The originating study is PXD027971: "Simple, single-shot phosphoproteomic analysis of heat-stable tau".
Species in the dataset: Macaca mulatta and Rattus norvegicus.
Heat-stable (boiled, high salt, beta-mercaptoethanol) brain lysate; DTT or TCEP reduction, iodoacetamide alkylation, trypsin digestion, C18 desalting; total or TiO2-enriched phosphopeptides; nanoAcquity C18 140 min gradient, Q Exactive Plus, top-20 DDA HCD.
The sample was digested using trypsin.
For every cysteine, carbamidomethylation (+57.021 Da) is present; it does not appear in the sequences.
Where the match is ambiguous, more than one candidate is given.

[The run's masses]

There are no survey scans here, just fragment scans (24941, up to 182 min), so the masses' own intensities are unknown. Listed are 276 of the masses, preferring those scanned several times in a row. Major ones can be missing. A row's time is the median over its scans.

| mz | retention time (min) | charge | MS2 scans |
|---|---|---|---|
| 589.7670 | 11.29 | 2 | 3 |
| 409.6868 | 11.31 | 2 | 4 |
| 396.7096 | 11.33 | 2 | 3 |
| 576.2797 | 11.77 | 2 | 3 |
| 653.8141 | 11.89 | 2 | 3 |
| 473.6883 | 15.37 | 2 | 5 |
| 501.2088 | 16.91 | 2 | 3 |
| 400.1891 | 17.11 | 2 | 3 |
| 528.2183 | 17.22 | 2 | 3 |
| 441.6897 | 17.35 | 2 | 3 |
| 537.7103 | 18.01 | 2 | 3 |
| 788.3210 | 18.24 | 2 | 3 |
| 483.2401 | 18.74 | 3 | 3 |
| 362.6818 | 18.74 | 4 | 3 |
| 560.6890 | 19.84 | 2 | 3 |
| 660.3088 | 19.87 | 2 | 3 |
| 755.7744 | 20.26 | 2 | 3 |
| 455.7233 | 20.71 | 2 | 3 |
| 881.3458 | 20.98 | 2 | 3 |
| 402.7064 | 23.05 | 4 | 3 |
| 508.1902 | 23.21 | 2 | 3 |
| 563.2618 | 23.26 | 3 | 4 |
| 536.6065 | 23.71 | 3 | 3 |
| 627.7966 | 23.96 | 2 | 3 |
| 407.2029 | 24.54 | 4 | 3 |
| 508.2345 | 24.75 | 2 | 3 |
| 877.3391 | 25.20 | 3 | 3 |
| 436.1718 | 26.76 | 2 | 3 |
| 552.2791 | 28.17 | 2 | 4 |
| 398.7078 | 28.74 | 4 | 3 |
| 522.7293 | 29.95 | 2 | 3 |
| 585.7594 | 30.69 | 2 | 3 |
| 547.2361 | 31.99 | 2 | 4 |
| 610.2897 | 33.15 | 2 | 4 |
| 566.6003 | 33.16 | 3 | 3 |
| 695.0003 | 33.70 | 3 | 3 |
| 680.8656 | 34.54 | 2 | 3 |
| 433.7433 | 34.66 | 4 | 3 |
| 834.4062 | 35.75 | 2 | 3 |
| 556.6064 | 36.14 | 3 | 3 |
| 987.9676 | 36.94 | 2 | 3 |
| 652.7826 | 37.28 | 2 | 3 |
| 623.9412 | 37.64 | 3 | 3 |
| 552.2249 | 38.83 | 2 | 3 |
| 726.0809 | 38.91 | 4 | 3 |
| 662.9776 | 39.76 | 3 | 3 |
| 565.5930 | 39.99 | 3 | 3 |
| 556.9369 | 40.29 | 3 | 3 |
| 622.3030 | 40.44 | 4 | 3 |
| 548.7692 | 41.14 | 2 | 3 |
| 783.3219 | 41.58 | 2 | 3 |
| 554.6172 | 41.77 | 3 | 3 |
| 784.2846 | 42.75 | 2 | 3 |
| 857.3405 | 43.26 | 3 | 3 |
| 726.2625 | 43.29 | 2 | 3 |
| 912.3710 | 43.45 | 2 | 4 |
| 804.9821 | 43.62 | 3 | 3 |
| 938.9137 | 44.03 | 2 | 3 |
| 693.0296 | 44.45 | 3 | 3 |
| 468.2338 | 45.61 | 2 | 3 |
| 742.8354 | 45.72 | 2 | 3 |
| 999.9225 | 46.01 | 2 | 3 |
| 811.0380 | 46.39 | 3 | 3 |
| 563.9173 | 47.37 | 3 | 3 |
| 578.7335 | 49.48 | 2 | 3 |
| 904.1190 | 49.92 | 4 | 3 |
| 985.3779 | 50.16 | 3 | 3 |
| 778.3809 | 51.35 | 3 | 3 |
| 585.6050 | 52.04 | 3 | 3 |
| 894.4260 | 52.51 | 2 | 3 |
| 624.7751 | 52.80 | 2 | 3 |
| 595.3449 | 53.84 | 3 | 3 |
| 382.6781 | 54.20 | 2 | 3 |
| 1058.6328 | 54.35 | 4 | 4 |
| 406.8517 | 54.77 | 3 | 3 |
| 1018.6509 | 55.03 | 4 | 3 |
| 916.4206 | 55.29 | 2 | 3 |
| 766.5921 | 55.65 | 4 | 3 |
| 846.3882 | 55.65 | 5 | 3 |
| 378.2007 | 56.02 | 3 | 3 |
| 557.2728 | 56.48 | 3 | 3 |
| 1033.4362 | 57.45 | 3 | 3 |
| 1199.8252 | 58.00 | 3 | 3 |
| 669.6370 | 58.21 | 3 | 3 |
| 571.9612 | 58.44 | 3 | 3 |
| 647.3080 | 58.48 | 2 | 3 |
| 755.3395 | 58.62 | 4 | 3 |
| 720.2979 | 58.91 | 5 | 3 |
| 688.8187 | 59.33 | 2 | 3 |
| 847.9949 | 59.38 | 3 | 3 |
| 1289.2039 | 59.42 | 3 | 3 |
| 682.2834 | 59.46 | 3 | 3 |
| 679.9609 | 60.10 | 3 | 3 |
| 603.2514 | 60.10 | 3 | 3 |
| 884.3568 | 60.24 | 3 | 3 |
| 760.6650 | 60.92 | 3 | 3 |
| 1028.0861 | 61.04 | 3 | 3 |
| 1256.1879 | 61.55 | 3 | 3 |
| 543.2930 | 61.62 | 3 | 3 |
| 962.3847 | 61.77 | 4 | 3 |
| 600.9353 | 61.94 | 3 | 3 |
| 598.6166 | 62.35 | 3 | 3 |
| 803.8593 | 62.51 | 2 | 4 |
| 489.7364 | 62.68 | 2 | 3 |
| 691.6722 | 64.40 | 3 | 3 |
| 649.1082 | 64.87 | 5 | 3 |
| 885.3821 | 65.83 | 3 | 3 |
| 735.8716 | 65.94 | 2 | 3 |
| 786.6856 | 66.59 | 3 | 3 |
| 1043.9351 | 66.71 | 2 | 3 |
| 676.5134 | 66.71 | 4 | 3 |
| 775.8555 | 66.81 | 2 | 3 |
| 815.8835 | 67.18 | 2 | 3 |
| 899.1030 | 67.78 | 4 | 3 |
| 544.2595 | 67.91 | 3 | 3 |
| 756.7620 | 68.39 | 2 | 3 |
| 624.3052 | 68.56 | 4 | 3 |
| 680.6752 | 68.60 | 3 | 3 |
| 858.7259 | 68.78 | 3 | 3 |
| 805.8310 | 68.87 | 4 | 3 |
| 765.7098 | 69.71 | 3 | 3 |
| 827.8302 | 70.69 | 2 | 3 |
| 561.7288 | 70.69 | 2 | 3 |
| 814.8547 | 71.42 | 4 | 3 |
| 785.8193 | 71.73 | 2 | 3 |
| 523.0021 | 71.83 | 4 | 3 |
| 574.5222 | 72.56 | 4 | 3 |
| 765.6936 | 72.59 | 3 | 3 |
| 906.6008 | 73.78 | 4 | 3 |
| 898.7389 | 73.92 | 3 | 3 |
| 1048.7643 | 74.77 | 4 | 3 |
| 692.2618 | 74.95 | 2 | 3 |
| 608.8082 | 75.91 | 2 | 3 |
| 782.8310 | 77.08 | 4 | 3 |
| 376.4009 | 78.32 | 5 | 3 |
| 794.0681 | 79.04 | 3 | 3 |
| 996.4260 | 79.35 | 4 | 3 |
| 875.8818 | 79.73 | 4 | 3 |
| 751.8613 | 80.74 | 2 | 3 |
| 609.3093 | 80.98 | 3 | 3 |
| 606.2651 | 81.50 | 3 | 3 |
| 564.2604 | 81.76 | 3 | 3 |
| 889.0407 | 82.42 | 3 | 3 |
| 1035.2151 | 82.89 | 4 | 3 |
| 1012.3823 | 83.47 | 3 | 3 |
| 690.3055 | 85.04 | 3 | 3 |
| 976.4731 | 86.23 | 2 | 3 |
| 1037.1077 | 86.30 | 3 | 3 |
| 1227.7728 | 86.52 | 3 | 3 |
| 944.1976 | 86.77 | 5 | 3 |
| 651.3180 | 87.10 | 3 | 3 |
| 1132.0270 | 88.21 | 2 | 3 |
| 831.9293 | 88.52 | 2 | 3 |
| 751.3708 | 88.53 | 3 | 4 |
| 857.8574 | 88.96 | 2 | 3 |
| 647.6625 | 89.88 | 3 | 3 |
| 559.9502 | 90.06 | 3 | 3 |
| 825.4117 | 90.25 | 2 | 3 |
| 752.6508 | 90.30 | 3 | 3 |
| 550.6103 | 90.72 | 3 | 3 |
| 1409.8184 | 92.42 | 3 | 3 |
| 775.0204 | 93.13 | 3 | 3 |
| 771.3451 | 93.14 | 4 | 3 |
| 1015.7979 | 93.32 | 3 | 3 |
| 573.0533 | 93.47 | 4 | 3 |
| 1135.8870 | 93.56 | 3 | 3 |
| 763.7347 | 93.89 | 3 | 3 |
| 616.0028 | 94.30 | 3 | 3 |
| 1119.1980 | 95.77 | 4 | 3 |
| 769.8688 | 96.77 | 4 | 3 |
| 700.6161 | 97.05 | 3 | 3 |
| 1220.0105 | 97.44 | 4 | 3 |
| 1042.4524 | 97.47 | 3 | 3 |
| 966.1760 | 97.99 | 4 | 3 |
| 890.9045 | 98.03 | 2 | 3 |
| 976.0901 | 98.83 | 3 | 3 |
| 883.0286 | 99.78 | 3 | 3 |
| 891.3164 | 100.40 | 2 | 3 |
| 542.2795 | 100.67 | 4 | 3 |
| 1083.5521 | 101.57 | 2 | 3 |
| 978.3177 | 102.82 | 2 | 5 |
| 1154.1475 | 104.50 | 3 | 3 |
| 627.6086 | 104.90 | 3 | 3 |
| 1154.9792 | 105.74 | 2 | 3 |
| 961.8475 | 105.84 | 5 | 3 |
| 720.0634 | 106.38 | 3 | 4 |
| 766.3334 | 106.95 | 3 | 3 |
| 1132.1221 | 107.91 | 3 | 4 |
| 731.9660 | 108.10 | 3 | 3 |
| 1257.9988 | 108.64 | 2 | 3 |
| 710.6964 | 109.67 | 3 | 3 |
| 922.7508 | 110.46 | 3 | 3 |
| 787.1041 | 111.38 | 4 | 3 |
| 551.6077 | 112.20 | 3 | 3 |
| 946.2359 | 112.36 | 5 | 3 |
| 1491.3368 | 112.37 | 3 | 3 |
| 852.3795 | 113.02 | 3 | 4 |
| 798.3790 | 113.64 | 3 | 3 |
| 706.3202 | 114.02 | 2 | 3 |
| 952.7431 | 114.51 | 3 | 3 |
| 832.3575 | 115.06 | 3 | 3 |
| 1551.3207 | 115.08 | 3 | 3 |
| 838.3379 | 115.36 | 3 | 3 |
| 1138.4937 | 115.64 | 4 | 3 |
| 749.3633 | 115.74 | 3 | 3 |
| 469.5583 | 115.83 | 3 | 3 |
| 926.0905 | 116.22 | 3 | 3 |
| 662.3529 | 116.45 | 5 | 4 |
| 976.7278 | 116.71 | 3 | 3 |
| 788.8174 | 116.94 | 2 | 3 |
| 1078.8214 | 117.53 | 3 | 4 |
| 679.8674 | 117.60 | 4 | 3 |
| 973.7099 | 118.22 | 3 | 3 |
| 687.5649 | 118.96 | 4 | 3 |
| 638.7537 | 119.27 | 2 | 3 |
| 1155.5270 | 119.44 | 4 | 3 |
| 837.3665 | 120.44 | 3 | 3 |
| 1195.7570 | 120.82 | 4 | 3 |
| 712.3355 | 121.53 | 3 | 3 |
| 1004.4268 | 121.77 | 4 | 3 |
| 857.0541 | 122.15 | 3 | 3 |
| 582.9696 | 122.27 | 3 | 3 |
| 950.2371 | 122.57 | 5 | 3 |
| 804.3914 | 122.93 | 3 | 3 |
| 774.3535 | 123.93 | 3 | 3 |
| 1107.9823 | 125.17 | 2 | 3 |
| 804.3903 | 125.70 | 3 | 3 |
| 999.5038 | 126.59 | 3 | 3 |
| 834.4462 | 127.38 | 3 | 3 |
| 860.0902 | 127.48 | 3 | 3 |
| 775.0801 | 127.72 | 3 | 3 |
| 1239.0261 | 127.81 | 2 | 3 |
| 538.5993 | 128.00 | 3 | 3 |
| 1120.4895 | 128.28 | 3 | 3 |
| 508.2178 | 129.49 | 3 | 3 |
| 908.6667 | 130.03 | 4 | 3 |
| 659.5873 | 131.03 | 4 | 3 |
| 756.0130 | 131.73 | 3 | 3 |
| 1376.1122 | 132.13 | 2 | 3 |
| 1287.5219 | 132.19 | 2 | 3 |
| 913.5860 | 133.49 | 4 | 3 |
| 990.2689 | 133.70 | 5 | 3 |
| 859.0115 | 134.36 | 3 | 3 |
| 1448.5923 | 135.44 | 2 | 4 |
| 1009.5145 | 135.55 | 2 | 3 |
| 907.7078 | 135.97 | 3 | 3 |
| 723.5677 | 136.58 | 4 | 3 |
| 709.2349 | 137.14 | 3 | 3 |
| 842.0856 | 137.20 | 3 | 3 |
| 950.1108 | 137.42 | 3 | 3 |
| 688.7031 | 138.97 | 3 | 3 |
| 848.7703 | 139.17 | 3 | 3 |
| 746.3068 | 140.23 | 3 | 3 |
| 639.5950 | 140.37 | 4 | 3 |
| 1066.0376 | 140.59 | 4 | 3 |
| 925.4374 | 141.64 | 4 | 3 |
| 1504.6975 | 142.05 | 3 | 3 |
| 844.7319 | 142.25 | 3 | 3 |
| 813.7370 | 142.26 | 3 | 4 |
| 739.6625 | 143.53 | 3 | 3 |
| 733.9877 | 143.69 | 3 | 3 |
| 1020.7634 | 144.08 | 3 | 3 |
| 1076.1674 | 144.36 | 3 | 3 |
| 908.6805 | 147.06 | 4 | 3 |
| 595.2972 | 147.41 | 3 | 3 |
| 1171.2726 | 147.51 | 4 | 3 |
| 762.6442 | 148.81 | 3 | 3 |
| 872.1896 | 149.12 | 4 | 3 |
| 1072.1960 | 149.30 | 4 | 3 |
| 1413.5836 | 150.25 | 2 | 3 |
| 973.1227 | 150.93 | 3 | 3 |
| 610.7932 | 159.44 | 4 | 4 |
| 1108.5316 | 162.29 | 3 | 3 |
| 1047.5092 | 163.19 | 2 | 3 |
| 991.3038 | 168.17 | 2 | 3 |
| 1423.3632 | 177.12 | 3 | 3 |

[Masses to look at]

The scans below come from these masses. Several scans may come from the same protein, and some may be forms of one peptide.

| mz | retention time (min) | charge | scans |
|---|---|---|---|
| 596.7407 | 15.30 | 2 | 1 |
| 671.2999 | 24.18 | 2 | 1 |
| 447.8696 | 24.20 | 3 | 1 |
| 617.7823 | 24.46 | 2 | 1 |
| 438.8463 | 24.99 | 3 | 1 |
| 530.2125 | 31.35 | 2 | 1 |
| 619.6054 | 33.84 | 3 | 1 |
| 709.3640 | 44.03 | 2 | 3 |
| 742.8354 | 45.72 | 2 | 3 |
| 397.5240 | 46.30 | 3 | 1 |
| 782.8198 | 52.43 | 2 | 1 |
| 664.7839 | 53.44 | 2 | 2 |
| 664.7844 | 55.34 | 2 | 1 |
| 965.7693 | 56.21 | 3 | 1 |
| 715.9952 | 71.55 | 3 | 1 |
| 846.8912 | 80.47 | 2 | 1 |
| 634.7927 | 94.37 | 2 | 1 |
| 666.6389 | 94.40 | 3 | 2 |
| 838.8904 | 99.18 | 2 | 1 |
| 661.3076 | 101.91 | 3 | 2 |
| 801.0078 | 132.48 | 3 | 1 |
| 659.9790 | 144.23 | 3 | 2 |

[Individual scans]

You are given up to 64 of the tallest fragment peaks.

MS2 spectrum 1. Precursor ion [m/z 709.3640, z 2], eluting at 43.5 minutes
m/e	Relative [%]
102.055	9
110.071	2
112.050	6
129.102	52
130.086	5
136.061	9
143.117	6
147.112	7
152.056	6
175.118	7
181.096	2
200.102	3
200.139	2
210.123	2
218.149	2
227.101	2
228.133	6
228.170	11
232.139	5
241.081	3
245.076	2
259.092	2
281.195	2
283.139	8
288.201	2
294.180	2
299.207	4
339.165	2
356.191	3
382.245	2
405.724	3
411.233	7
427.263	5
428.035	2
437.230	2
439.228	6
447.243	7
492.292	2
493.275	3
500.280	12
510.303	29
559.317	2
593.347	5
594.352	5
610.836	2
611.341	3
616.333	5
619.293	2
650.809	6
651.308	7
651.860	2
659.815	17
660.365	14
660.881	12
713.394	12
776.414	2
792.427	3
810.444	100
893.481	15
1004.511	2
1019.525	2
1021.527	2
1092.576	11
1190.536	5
Call: VKAQT(ph)PPGPSLSR (secure, 99%)
Matched peaks:
- y1, 175.118
- internal-AQ, 200.102
- internal-KA, 200.139
- b2, 228.170
- b3-18, 281.195
- b3, 299.207
- internal-PGPS, 339.165
- y8(2+), 405.724
- b4, 427.263
- y9-98(2+), 447.243
- b5-98, 510.303
- y5, 559.317
- y12-98(2+), 610.836
- y12-98(2+) M+1, 611.341
- y6, 616.333
- y12-17(2+), 651.308
- p-98(2+), 660.365
- y7, 713.394
- y8-18, 792.427
- y8, 810.444
- y9-98, 893.481
- y10-98, 1021.527
- y11-98, 1092.576
- y11, 1190.536

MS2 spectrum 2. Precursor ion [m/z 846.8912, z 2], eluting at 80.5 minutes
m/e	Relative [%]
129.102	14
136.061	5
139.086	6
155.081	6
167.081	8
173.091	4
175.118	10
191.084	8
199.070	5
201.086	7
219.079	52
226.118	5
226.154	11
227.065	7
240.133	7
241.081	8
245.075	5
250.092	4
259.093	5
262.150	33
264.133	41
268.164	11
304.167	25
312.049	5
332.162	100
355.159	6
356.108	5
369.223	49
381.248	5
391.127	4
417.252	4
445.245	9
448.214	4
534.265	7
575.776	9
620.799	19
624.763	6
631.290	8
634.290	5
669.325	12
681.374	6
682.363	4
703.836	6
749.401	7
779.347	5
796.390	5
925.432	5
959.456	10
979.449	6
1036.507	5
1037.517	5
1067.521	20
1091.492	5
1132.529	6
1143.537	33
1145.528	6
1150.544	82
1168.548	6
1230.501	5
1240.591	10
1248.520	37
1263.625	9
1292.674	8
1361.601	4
Call: M(ox)ALLPQEDATAS(ph)PPR (probable, 90%) / M(ox)ALLPQEDAT(ph)ASPPR (outside chance, 10%)
Matched peaks (best match):
- b2-64, 155.081
- internal-AT, 173.091
- y1, 175.118
- a2, 191.084
- b2, 219.079
- internal-PQ, 226.118
- internal-ED-18, 227.065
- internal-ED, 245.075
- b3-64, 268.164
- a3, 304.167
- b3, 332.162
- internal-PQE, 355.159
- y3, 369.223
- b4-64, 381.248
- a4, 417.252
- b4, 445.245
- y11-98(2+), 575.776
- y11(2+), 624.763
- y7, 779.347
- y8-98, 796.390
- y9-98, 925.432
- y11-98, 1150.544
- y11-18, 1230.501
- y11, 1248.520
- y12-98, 1263.625
- y12, 1361.601

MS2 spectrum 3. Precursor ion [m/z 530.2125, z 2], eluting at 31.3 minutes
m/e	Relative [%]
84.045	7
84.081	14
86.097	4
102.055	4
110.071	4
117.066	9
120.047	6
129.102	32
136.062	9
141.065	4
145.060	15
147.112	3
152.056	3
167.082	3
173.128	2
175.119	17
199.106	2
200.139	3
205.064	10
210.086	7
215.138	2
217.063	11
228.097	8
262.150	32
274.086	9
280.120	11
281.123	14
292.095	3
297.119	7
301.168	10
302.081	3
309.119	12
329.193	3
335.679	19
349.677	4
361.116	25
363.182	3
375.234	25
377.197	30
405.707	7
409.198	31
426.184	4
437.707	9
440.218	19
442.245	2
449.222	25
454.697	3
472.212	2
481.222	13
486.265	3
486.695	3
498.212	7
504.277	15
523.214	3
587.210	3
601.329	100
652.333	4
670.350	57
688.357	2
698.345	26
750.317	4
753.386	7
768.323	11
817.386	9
Call: SGM(ox)S(ph)PELSR (secure, 99%)
Matched peaks:
- Imm-E-18, 84.045
- Imm-L/I, 86.097
- Imm-E, 102.055
- a2, 117.066
- b2, 145.060
- y1, 175.119
- internal-GM(ox), 205.064
- b3-64, 228.097
- y2, 262.150
- b3-18, 274.086
- b3, 292.095
- y5(2+), 301.168
- y6-98(2+), 335.679
- b4-98, 361.116
- y3, 375.234
- y7-98(2+), 409.198
- y8-98(2+), 437.707
- y8-64(2+), 454.697
- p-98(2+), 481.222
- y4-18, 486.265
- y8(2+), 486.695
- p-64(2+), 498.212
- y4, 504.277
- b6-98, 587.210
- y5, 601.329
- y6-98, 670.350
- y6-18, 750.317
- y6, 768.323
- y7-98, 817.386

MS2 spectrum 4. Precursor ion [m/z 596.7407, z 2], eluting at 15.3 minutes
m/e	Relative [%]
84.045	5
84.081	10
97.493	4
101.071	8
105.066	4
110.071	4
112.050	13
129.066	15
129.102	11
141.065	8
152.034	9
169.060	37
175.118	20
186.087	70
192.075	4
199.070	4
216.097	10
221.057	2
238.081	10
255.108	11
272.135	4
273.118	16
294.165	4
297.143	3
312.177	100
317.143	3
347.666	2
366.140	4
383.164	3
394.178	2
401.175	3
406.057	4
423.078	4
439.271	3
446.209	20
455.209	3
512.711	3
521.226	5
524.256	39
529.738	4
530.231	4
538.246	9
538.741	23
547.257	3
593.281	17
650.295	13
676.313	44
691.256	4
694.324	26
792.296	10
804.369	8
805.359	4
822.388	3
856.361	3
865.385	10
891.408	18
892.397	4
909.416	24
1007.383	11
Call: GQSQTS(ph)PDHR (secure, 99%)
Matched peaks:
- Imm-Q-17, 84.045
- Imm-Q, 101.071
- Imm-H, 110.071
- b2-17, 169.060
- y1, 175.118
- b2, 186.087
- internal-QS, 216.097
- b3-18, 255.108
- b3, 273.118
- y2-18, 294.165
- y5-98(2+), 297.143
- y2, 312.177
- internal-SQT, 317.143
- y6-98(2+), 347.666
- b4-18, 383.164
- b4, 401.175
- y8-98(2+), 455.209
- y4, 524.256
- y5-98, 593.281
- y5, 691.256
- y6-98, 694.324
- y6, 792.296
- y7-98, 822.388
- y8-98, 909.416
- y8, 1007.383

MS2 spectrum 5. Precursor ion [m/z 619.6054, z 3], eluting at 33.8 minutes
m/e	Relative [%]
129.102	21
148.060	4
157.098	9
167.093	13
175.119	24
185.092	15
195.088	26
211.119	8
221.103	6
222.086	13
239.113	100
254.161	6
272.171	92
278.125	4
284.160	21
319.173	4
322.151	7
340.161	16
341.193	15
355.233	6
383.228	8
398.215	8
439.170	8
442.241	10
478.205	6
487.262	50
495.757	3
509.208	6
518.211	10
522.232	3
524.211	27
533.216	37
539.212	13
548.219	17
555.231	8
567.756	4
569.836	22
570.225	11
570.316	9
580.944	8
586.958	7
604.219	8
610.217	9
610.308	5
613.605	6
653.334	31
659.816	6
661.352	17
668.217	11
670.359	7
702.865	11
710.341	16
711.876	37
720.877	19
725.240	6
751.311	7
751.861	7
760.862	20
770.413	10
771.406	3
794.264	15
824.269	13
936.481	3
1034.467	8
Call: THTTALTGRS(ph)PS(ph)PASGR (probable, 90%) / THTTALT(ph)GRSPS(ph)PASGR (outside chance, 10%)
Matched peaks (best match):
- y1, 175.119
- a2, 211.119
- b2-18, 221.103
- b2, 239.113
- y3, 319.173
- b3-18, 322.151
- b3, 340.161
- y5, 487.262
- y11-98(2+), 567.756
- p-18(3+), 613.605
- y7-98, 653.334
- y13-98(2+), 659.816
- y14-98(2+), 710.341
- y7, 751.311
- y15-98(2+), 760.862

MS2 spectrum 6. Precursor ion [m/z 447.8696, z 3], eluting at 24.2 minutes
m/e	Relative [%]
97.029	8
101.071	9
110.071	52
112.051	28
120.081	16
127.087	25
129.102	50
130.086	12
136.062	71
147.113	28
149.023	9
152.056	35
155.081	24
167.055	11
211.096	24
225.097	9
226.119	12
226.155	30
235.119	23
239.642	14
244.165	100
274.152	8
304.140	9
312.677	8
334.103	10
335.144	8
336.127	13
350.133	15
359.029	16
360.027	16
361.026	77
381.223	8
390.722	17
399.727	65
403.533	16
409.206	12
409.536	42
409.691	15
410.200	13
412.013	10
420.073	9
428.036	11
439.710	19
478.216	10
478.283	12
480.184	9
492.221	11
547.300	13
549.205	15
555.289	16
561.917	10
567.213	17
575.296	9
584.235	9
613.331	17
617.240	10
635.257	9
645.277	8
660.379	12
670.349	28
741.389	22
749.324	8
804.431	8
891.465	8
Call: QSHSGSIS(ph)PHPK (secure, 99%)
Matched peaks:
- a1, 101.071
- Imm-H, 110.071
- y1-18, 129.102
- y1-17, 130.086
- y1, 147.113
- y2-18, 226.155
- y4(2+), 239.642
- y2, 244.165
- y5-98(2+), 274.152
- b3-18, 335.144
- b3-17, 336.127
- y3, 381.223
- y4, 478.283
- b5-17, 480.184
- y5-98, 547.300
- b6-17, 567.213
- b6, 584.235
- y5, 645.277
- y6-98, 660.379
- y8-98, 804.431
- y9-98, 891.465
Further peaks fit a co-eluting peptide: GPAGPSGPAGK (2+), giving b2 155.081, b3 226.119, y7 613.331, y8 670.349, y9 741.389

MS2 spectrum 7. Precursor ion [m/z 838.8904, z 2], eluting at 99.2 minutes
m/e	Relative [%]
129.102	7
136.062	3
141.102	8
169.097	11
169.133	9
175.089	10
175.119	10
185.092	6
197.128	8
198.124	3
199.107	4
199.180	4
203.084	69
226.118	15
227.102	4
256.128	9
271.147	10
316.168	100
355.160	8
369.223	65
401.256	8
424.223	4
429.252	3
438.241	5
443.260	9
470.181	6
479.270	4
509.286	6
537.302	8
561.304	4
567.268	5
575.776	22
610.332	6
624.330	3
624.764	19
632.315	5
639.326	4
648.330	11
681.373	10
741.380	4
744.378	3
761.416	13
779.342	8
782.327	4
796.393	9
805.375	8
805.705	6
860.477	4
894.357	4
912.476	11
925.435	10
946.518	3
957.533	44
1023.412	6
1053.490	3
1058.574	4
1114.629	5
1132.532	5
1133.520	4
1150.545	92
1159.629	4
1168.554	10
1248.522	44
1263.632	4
Against scan 2, this peptide measures about 16.00 Da lighter. Recurring here: scan 2's y1, y3, y7, y11 and y11(2+). Moved by the same mass: that scan's b3 to 316.168, b4 to 429.252.
Call: MALLPQEDATAS(ph)PPR (secure, 99%)
Matched peaks:
- a2, 175.089
- y1, 175.119
- internal-PQ-28, 198.124
- b2, 203.084
- internal-PQ, 226.118
- b3, 316.168
- internal-PQE, 355.160
- y3, 369.223
- a4, 401.256
- b4, 429.252
- y4-98, 438.241
- y5-98, 509.286
- y11-98(2+), 575.776
- y6-98, 610.332
- y11(2+), 624.764
- y12-98(2+), 632.315
- y7, 779.342
- y8-98, 796.393
- y9-98, 925.435
- y9, 1023.412
- b10-17, 1053.490
- y11-98, 1150.545
- y11, 1248.522
- y12-98, 1263.632

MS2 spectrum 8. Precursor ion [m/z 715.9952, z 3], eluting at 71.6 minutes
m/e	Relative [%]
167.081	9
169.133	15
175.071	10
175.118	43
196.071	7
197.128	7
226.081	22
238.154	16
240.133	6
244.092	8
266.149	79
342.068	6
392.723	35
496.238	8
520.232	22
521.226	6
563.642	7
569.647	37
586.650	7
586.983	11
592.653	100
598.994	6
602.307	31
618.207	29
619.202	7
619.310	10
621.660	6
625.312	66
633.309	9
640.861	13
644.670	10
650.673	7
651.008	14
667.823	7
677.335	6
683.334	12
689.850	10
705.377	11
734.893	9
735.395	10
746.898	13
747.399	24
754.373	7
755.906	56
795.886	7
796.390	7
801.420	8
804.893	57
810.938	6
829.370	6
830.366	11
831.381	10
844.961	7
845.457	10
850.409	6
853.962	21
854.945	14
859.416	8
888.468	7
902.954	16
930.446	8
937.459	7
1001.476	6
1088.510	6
Call: SSS(ph)PVTELASRS(ph)PIRQDR (favoured, 80%) / SSS(ph)PVTELAS(ph)RSPIRQDR (outside chance, 10%)
Matched peaks (best match):
- b2, 175.071
- y1, 175.118
- b3-98, 244.092
- b3, 342.068
- y6(2+), 392.723
- y15(3+), 602.307
- y10(2+), 633.309
- y11-98(2+), 640.861
- p-98(3+), 683.334
- y11(2+), 689.850
- y12-98(2+), 705.377
- y12(2+), 754.373
- y13-98(2+), 755.906
- y13-18(2+), 795.886
- y13-17(2+), 796.390
- y13(2+), 804.893
- y15-98(2+), 853.962
- y15(2+), 902.954

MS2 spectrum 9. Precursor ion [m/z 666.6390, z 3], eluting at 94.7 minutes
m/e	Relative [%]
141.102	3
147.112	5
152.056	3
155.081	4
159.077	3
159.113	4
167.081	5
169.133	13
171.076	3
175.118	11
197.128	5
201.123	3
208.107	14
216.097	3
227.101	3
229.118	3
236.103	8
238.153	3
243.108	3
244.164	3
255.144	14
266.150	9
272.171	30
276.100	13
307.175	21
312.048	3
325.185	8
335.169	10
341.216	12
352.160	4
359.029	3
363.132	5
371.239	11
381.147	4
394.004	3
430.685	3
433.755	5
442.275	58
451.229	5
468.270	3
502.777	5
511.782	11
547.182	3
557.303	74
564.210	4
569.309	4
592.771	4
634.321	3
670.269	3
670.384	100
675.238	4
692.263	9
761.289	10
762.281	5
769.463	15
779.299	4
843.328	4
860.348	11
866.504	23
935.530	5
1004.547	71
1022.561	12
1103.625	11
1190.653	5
Call: AGM(ox)SSNQSVSS(ph)PVLDAVPR (probable, 95%)
Matched peaks:
- internal-PV-28, 169.133
- y1, 175.118
- internal-PV, 197.128
- internal-LD-28, 201.123
- internal-QS, 216.097
- internal-LD, 229.118
- internal-NQ, 243.108
- y2-17, 255.144
- y2, 272.171
- b3, 276.100
- b4, 363.132
- y3, 371.239
- y8(2+), 433.755
- y4, 442.275
- y9-98(2+), 468.270
- y10-98(2+), 511.782
- b6-17, 547.182
- y5, 557.303
- b6, 564.210
- y6, 670.384
- b7-17, 675.238
- b7, 692.263
- b8-18, 761.289
- b8-17, 762.281
- y7, 769.463
- b8, 779.299
- b9-18, 860.348
- y8, 866.504
- y9-98, 935.530
- y10-98, 1022.561

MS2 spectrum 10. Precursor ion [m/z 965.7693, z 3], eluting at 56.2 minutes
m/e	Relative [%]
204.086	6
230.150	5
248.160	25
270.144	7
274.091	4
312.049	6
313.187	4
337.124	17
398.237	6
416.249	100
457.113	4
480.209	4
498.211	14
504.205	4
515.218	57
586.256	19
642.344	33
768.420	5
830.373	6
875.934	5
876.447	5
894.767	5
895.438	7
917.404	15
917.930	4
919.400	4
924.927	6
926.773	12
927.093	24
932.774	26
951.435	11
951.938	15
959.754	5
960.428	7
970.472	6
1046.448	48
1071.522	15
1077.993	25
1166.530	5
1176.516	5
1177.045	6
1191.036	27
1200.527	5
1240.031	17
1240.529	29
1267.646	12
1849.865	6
Call: RGEGDAPFSEPGTTNTQRPSS(ph)PEPATK isolated at M+1 (favoured, 75%) / RGEGDAPFSEPGTTNTQRPS(ph)SPEPATK isolated at M+1 (outside chance, 10%)
Matched peaks (best match):
- y2-18, 230.150
- y2, 248.160
- internal-PAT, 270.144
- y4-18, 398.237
- y4, 416.249
- b5, 515.218
- b6, 586.256
- y6, 642.344
- b8, 830.373
- y17-98(2+), 875.934
- y9-98, 895.438
- b9, 917.404
- y17(2+), 924.927
- p-98(3+), 932.774
- b18(2+), 951.435
- b18(2+) M+1, 951.938
- p-17(3+), 959.754
- b10, 1046.448
- b21-98(2+), 1077.993
- b23-98(2+), 1191.036
- b12, 1200.527
- b23(2+), 1240.031
- b23(2+) M+1, 1240.529

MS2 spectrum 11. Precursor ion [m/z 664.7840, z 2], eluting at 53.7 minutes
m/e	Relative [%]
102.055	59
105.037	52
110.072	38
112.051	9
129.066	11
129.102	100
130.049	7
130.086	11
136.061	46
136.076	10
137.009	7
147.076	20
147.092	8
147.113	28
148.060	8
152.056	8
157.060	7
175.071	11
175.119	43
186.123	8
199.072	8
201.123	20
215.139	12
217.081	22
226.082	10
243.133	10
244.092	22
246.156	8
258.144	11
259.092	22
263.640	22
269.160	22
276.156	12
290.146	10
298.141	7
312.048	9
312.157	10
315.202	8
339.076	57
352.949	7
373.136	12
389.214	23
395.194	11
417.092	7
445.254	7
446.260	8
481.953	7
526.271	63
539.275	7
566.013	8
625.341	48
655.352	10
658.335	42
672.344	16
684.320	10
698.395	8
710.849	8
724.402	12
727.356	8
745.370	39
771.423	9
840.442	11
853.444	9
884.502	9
Call: SSS(ph)ELSPDAVEK (favoured, 70%) / SS(ph)SELSPDAVEK (outside chance, 15%) / S(ph)SSELSPDAVEK (outside chance, 10%) / SSSELS(ph)PDAVEK (outside chance, 5%)
Matched peaks (best match):
- Imm-E, 102.055
- y1-18, 129.102
- y1-17, 130.086
- a2, 147.076
- y1, 147.113
- b2-18, 157.060
- b2, 175.071
- b3-98, 244.092
- y2-18, 258.144
- y2, 276.156
- b4-98, 373.136
- y4, 446.260
- y6, 658.335
- y7-18, 727.356
- y7, 745.370
- y8-18, 840.442

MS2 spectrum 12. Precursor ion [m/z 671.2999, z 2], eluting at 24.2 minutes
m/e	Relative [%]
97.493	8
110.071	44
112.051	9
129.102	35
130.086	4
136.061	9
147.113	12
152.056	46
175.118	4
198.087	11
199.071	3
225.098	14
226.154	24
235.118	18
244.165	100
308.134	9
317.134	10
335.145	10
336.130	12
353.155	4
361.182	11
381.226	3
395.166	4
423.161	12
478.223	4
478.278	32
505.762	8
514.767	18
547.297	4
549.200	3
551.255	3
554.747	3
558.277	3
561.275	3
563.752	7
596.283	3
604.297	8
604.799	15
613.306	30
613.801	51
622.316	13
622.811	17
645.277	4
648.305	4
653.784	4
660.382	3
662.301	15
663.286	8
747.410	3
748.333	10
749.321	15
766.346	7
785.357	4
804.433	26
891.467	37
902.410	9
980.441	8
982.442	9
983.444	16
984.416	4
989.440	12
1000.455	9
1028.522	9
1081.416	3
The same neutral mass as scan 6, at another charge and at about the same time. The peaks in common include that scan's y1, y2, y3, y4 and y5.
Call: QSHSGSIS(ph)PHPK (secure, 99%)
Matched peaks:
- Imm-H, 110.071
- y1-18, 129.102
- y1-17, 130.086
- y1, 147.113
- b2-18, 198.087
- b2-17, 199.071
- internal-SH, 225.098
- y2-18, 226.154
- internal-PH, 235.118
- y2, 244.165
- b3-18, 335.145
- b3-17, 336.130
- b3, 353.155
- y3, 381.226
- b4-17, 423.161
- y4, 478.278
- y10-98(2+), 514.767
- y5-98, 547.297
- y10-18(2+), 554.747
- y11-98(2+), 558.277
- y10(2+), 563.752
- p-98(2+), 622.316
- y5, 645.277
- y6-98, 660.382
- p-18(2+), 662.301
- y7-98, 747.410
- b8-98, 766.346
- y8-98, 804.433
- y9-98, 891.467
- y8, 902.410
- y9, 989.440
- b10-98, 1000.455
- y10-98, 1028.522
- b10-17, 1081.416

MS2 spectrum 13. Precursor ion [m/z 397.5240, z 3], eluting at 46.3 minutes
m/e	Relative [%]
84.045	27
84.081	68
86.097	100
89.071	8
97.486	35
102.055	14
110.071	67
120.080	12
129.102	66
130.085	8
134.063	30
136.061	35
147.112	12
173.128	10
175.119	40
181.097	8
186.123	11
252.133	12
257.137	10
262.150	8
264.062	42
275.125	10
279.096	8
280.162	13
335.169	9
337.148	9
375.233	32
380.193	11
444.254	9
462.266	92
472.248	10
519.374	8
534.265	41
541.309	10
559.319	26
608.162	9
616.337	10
Compared with scan 1, this peptide measures about 227.16 Da lighter. The peaks in common include that scan's y1, y5 and y6.
Call: AQT(ph)PPGPSLSR (secure, 99%)
Matched peaks:
- Imm-Q-17, 84.045
- Imm-L/I, 86.097
- y1, 175.119
- internal-PPG, 252.133
- y2, 262.150
- y5(2+), 280.162
- y3, 375.233
- b4-98, 380.193
- y4-18, 444.254
- y4, 462.266
- b6-98, 534.265
- y5-18, 541.309
- y5, 559.319
- y6, 616.337

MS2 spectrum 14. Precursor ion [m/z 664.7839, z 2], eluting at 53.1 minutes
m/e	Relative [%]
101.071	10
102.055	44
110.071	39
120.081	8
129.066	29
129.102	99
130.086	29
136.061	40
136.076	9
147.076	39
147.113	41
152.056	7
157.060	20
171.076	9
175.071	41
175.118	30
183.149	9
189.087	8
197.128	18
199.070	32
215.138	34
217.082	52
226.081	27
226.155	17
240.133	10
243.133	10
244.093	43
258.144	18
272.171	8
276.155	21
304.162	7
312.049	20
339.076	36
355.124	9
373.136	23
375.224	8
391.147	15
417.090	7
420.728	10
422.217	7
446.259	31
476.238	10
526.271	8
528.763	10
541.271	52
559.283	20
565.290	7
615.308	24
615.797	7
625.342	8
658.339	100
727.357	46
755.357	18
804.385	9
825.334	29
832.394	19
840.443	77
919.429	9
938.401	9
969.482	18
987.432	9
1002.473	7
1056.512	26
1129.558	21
Call: SSSELS(ph)PDAVEK (secure, 99%)
Matched peaks:
- Imm-E, 102.055
- y1-18, 129.102
- y1-17, 130.086
- a2, 147.076
- y1, 147.113
- b2-18, 157.060
- b2, 175.071
- internal-SE-28, 189.087
- internal-SE-18, 199.070
- internal-EL-28, 215.138
- internal-SE, 217.082
- internal-EL, 243.133
- b3-18, 244.093
- y2-18, 258.144
- y2, 276.155
- b4-18, 373.136
- y3, 375.224
- b4, 391.147
- y8-98(2+), 420.728
- y4, 446.259
- y10-98(2+), 528.763
- p-98(2+), 615.797
- y6, 658.339
- y7-98, 727.357
- y7, 825.334
- y8-98, 840.443
- y9-98, 969.482
- y10-98, 1056.512

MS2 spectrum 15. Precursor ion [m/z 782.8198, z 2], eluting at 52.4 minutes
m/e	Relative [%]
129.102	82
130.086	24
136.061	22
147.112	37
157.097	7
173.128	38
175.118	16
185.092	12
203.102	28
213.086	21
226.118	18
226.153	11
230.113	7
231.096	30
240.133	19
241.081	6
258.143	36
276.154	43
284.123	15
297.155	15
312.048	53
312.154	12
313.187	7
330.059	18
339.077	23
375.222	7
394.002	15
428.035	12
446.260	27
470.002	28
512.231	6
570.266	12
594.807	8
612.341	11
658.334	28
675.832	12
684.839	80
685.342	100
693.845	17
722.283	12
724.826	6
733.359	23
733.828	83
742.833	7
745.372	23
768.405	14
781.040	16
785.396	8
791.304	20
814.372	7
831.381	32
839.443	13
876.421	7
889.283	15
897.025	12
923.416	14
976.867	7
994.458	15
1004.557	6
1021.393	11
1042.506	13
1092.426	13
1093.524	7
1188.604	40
Call: RSS(ph)S(ph)ELSPDAVEK (uncertain, 40%) / RS(ph)SS(ph)ELSPDAVEK (outside chance, 35%) / RS(ph)S(ph)SELSPDAVEK (outside chance, 20%)
Matched peaks (best match):
- y1-18, 129.102
- y1-17, 130.086
- y1, 147.112
- y2-18, 258.143
- y2, 276.154
- internal-PDA, 284.123
- y3, 375.222
- y4, 446.260
- internal-PDAVE, 512.231
- y6, 658.334
- b6-98, 722.283
- p-98(2+), 733.828
- y7, 745.372
- b7-18, 889.283
- b9-98, 1021.393
- b10-98, 1092.426

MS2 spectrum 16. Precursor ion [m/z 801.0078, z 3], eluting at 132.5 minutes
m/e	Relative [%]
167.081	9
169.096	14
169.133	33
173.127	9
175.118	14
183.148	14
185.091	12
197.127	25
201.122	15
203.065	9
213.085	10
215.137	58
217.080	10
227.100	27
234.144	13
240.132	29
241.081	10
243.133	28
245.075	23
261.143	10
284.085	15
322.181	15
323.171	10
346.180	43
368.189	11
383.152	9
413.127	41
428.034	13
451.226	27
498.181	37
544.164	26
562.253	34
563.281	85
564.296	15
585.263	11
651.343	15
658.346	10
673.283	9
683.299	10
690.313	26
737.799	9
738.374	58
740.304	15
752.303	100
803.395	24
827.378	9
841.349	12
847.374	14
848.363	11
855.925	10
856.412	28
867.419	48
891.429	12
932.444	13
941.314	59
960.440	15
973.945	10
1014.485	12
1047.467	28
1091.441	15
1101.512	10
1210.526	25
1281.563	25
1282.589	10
Call: ELS(ph)NS(ph)PLRENSFESSLEFR (secure, 98%)
Matched peaks:
- y1, 175.118
- a2, 215.137
- b2, 243.133
- y3, 451.226
- y5, 651.343
- y6, 738.374
- y14(2+), 855.925
- y7, 867.419
- y8, 1014.485
- y9, 1101.512
Further peaks fit a co-eluting peptide: ELPVPAAQWEAYDELQTDGNR (3+), giving y3 346.180, y5 562.253, y6 690.313, y7 803.395, y8 932.444, y9 1047.467, y10 1210.526, y11 1281.563

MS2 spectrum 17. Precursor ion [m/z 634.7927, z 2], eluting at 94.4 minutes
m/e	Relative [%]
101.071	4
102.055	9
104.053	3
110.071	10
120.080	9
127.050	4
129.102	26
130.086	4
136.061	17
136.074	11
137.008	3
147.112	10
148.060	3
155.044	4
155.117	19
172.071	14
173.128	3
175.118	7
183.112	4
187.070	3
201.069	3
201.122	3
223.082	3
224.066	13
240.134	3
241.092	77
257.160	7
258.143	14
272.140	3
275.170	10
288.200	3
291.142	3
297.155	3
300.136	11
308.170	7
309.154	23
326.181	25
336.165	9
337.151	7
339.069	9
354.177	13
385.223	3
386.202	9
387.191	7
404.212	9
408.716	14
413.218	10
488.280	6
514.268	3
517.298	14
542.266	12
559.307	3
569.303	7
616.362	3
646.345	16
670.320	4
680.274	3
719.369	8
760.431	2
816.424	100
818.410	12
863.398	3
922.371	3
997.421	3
Call: none found

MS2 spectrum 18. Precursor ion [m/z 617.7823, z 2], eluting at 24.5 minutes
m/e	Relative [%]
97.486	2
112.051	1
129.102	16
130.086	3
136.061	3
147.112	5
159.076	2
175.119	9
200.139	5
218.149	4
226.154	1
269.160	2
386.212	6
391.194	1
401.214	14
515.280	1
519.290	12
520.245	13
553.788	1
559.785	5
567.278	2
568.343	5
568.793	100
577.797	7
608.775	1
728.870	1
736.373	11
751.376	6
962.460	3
Call: SAARPSPS(ph)PER (favoured, 70%) / SAARPS(ph)PSPER (outside chance, 25%)
Matched peaks (best match):
- b2, 159.076
- y1, 175.119
- b4, 386.212
- y3, 401.214
- y5-98, 567.278
- p-98(2+), 568.793
- p-18(2+), 608.775
- b8-98, 736.373
- y7-98, 751.376
- b10-98, 962.460

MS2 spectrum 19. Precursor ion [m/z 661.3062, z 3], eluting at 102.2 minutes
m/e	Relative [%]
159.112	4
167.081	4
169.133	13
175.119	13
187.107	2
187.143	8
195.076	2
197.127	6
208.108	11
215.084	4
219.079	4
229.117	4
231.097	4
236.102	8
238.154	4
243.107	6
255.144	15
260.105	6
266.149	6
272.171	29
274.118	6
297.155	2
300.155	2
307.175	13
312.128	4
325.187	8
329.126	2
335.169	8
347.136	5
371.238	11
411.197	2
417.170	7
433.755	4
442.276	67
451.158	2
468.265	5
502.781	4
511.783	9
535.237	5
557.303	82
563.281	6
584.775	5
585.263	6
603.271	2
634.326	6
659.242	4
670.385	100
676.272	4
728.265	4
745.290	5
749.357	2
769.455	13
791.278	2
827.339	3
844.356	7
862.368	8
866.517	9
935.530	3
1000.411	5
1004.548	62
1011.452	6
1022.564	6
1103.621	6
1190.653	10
Relative to scan 9, this peptide measures about 16.00 Da lighter. Shared peaks include scan 9's y1, y2, y3, y4, y5, y6, y7 and y8(2+). Moved by the same mass: that scan's b3 to 260.105, b4 to 347.136, b7 to 676.272.
Call: AGMSSNQSVSS(ph)PVLDAVPR (probable, 90%) / AGMSSNQSVS(ph)SPVLDAVPR (outside chance, 5%)
Matched peaks (best match):
- internal-SV-28, 159.112
- internal-PV-28, 169.133
- y1, 175.119
- internal-SV, 187.107
- internal-PV, 197.127
- internal-MS, 219.079
- internal-LD, 229.117
- internal-NQ, 243.107
- y2-17, 255.144
- b3, 260.105
- y2, 272.171
- internal-LDA, 300.155
- b4-18, 329.126
- b4, 347.136
- y3, 371.238
- internal-SSNQ, 417.170
- y8(2+), 433.755
- y4, 442.276
- internal-VSS(ph)P, 451.158
- y9-98(2+), 468.265
- y10-98(2+), 511.783
- y5, 557.303
- b7-17, 659.242
- y6, 670.385
- b7, 676.272
- b8-18, 745.290
- y7, 769.455
- b9-18, 844.356
- b9, 862.368
- y9-98, 935.530
- y10-98, 1022.564

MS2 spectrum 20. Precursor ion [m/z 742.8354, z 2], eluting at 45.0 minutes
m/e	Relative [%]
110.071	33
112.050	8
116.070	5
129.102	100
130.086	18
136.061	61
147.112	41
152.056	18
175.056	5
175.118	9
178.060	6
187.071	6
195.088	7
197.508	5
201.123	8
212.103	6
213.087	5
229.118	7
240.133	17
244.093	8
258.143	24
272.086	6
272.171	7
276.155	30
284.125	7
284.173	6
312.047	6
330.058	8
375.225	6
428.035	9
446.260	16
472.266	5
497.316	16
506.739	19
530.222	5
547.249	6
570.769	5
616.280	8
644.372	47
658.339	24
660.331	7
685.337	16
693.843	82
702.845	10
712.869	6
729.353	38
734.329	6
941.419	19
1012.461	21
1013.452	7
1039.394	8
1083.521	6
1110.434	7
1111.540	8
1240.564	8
Relative to scan 14, this peptide measures about 156.10 Da heavier. Shared peaks include that scan's y1, y2, y3, y4 and y6. Moved by the same mass: scan 14's b4 to 547.249 (b5 here).
Call: RSSSELS(ph)PDAVEK (secure, 99%)
Matched peaks:
- y1-18, 129.102
- y1-17, 130.086
- y1, 147.112
- internal-DA, 187.071
- internal-VE-28, 201.123
- internal-PD, 213.087
- internal-VE, 229.118
- y2-18, 258.143
- y2, 276.155
- internal-PDA, 284.125
- y3, 375.225
- y4, 446.260
- b10-98(2+), 506.739
- b5-17, 530.222
- b5, 547.249
- y6, 658.339
- b6, 660.331
- p-98(2+), 693.843
- b7-98, 729.353
- b10-98, 1012.461
- b10, 1110.434
- b11-98, 1111.540

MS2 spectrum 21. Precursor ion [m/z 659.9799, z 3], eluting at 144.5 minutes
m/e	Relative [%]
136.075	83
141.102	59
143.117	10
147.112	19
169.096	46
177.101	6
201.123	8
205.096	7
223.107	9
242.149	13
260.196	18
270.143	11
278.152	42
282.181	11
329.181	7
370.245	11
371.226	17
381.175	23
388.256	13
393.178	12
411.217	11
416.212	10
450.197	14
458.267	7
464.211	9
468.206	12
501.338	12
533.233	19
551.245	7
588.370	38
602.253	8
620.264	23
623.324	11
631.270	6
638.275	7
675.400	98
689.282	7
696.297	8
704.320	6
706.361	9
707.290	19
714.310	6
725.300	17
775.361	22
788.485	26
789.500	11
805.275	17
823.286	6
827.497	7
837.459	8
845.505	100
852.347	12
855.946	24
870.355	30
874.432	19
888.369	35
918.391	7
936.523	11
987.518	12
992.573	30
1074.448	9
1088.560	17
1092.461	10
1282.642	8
Call: SST(ph)PPGESYFGLSSLQLK (uncertain, 45%) / S(ph)STPPGESYFGLSSLQLK (outside chance, 25%) / SS(ph)TPPGESYFGLSSLQLK (outside chance, 20%)
Matched peaks (best match):
- Imm-Y, 136.075
- y1, 147.112
- internal-FG-28, 177.101
- internal-LS, 201.123
- internal-FG, 205.096
- internal-LQ, 242.149
- y2, 260.196
- internal-SLQ, 329.181
- y3-18, 370.245
- y3-17, 371.226
- internal-PPGE, 381.175
- y3, 388.256
- internal-SSLQ, 416.212
- internal-PPGES, 468.206
- y4, 501.338
- y5, 588.370
- internal-PPGESY, 631.270
- b7-98, 638.275
- y6, 675.400
- y13-17(2+), 706.361
- y7, 788.485
- b8-18, 805.275
- b8, 823.286
- y8-18, 827.497
- y8, 845.505
- b9-98, 888.369
- y9, 992.573
- b11-98, 1092.461

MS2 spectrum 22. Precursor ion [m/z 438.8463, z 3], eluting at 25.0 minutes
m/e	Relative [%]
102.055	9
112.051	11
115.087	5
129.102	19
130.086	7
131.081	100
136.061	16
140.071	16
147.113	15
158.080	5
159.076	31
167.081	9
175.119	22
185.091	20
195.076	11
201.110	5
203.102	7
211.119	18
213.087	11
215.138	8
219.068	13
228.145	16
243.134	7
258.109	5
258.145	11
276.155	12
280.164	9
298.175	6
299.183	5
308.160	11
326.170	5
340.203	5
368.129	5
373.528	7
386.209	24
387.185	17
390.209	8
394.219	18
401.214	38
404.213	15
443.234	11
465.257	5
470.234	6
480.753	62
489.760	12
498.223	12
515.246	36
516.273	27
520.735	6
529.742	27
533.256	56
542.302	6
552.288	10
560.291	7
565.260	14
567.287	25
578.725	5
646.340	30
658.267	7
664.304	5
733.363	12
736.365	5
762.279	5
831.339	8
Call: SAARPS(ph)PS(ph)PER (secure, 99%)
Matched peaks:
- Imm-E, 102.055
- a2, 131.081
- b2, 159.076
- y1, 175.119
- y3(2+), 201.110
- internal-AAR, 299.183
- y3, 401.214
- b5-18, 465.257
- y4-98, 470.234
- y9-98(2+), 529.742
- b6-98, 552.288
- y10-98(2+), 565.260
- y5-98, 567.287
- y9(2+), 578.725
- y7-98, 831.339

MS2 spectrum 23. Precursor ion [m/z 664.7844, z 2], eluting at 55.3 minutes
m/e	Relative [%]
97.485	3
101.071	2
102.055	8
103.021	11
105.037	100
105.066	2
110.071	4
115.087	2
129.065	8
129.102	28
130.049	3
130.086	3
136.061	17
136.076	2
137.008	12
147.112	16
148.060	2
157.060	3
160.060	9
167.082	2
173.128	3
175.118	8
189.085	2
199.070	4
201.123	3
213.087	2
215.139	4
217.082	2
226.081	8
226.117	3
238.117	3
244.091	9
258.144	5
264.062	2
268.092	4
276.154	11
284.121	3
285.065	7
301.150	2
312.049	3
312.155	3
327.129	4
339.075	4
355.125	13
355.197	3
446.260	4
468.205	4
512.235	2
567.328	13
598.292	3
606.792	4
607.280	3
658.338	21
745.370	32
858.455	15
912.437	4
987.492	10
Call: S(ph)SSELSPDAVEK (uncertain, 45%) / SS(ph)SELSPDAVEK (uncertain, 40%) / SSS(ph)ELSPDAVEK (outside chance, 10%)
Matched peaks (best match):
- Imm-E, 102.055
- y1-18, 129.102
- y1-17, 130.086
- y1, 147.112
- b2-98, 157.060
- b3-98, 244.091
- y2-18, 258.144
- y2, 276.154
- internal-PDA, 284.121
- y4, 446.260
- internal-PDAVE, 512.235
- y6, 658.338
- y7, 745.370
- y8, 858.455
- y9, 987.492

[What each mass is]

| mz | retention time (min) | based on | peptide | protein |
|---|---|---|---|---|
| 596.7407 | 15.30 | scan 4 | GQSQTS(ph)PDHR | SRRM2 |
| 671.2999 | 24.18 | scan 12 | QSHSGSIS(ph)PHPK | SRRM2 |
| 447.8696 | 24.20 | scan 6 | QSHSGSIS(ph)PHPK | SRRM2 |
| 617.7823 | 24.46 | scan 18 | SAARPSPS(ph)PER (site uncertain) | SRRM2 |
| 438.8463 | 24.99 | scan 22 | SAARPS(ph)PS(ph)PER | SRRM2 |
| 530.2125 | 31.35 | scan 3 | SGM(ox)S(ph)PELSR | SRRM2 |
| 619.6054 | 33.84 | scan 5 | THTTALTGRS(ph)PS(ph)PASGR (site uncertain) | SRRM2 |
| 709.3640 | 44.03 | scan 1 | VKAQT(ph)PPGPSLSR | SRRM2 |
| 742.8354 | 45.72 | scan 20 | RSSSELS(ph)PDAVEK | SRRM2 |
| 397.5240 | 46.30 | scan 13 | AQT(ph)PPGPSLSR | SRRM2 |
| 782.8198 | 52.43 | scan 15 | RSS(ph)S(ph)ELSPDAVEK (site uncertain) | SRRM2 |
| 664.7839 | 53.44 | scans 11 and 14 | SSSELS(ph)PDAVEK | SRRM2 |
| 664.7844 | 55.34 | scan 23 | S(ph)SSELSPDAVEK (site uncertain) | SRRM2 |
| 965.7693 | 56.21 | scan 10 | RGEGDAPFSEPGTTNTQRPSS(ph)PEPATK isolated at M+1 (site uncertain) | SRRM2 |
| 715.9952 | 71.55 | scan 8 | SSS(ph)PVTELASRS(ph)PIRQDR (site uncertain) | SRRM2 |
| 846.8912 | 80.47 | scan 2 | M(ox)ALLPQEDATAS(ph)PPR (site uncertain) | SRRM2 |
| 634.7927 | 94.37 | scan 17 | not assigned | - |
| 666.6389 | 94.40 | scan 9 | AGM(ox)SSNQSVSS(ph)PVLDAVPR | SRRM2 |
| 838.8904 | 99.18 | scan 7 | MALLPQEDATAS(ph)PPR | SRRM2 |
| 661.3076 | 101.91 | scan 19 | AGMSSNQSVSS(ph)PVLDAVPR (site uncertain) | SRRM2 |
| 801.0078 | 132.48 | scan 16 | ELS(ph)NS(ph)PLRENSFESSLEFR | SRRM2 |
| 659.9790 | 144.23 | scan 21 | SST(ph)PPGESYFGLSSLQLK (site uncertain) | SRRM2 |

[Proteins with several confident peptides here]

- Scans 1, 2, 3, 4, 5, 6, 7, 8, 9, 10, 11, 12, 13, 14, 15, 16, 18, 19, 20, 21, 22 and 23: 15 peptides of Serine/arginine repetitive matrix 2 (SRRM2, A0A1D5RIX1). These scans cover residues 286-329, 346-356, 987-1011, 1041-1068, 1101-1118, 1129-1137, 1168-1182, 1316-1334 and 1381-1412 of its 2752 residues.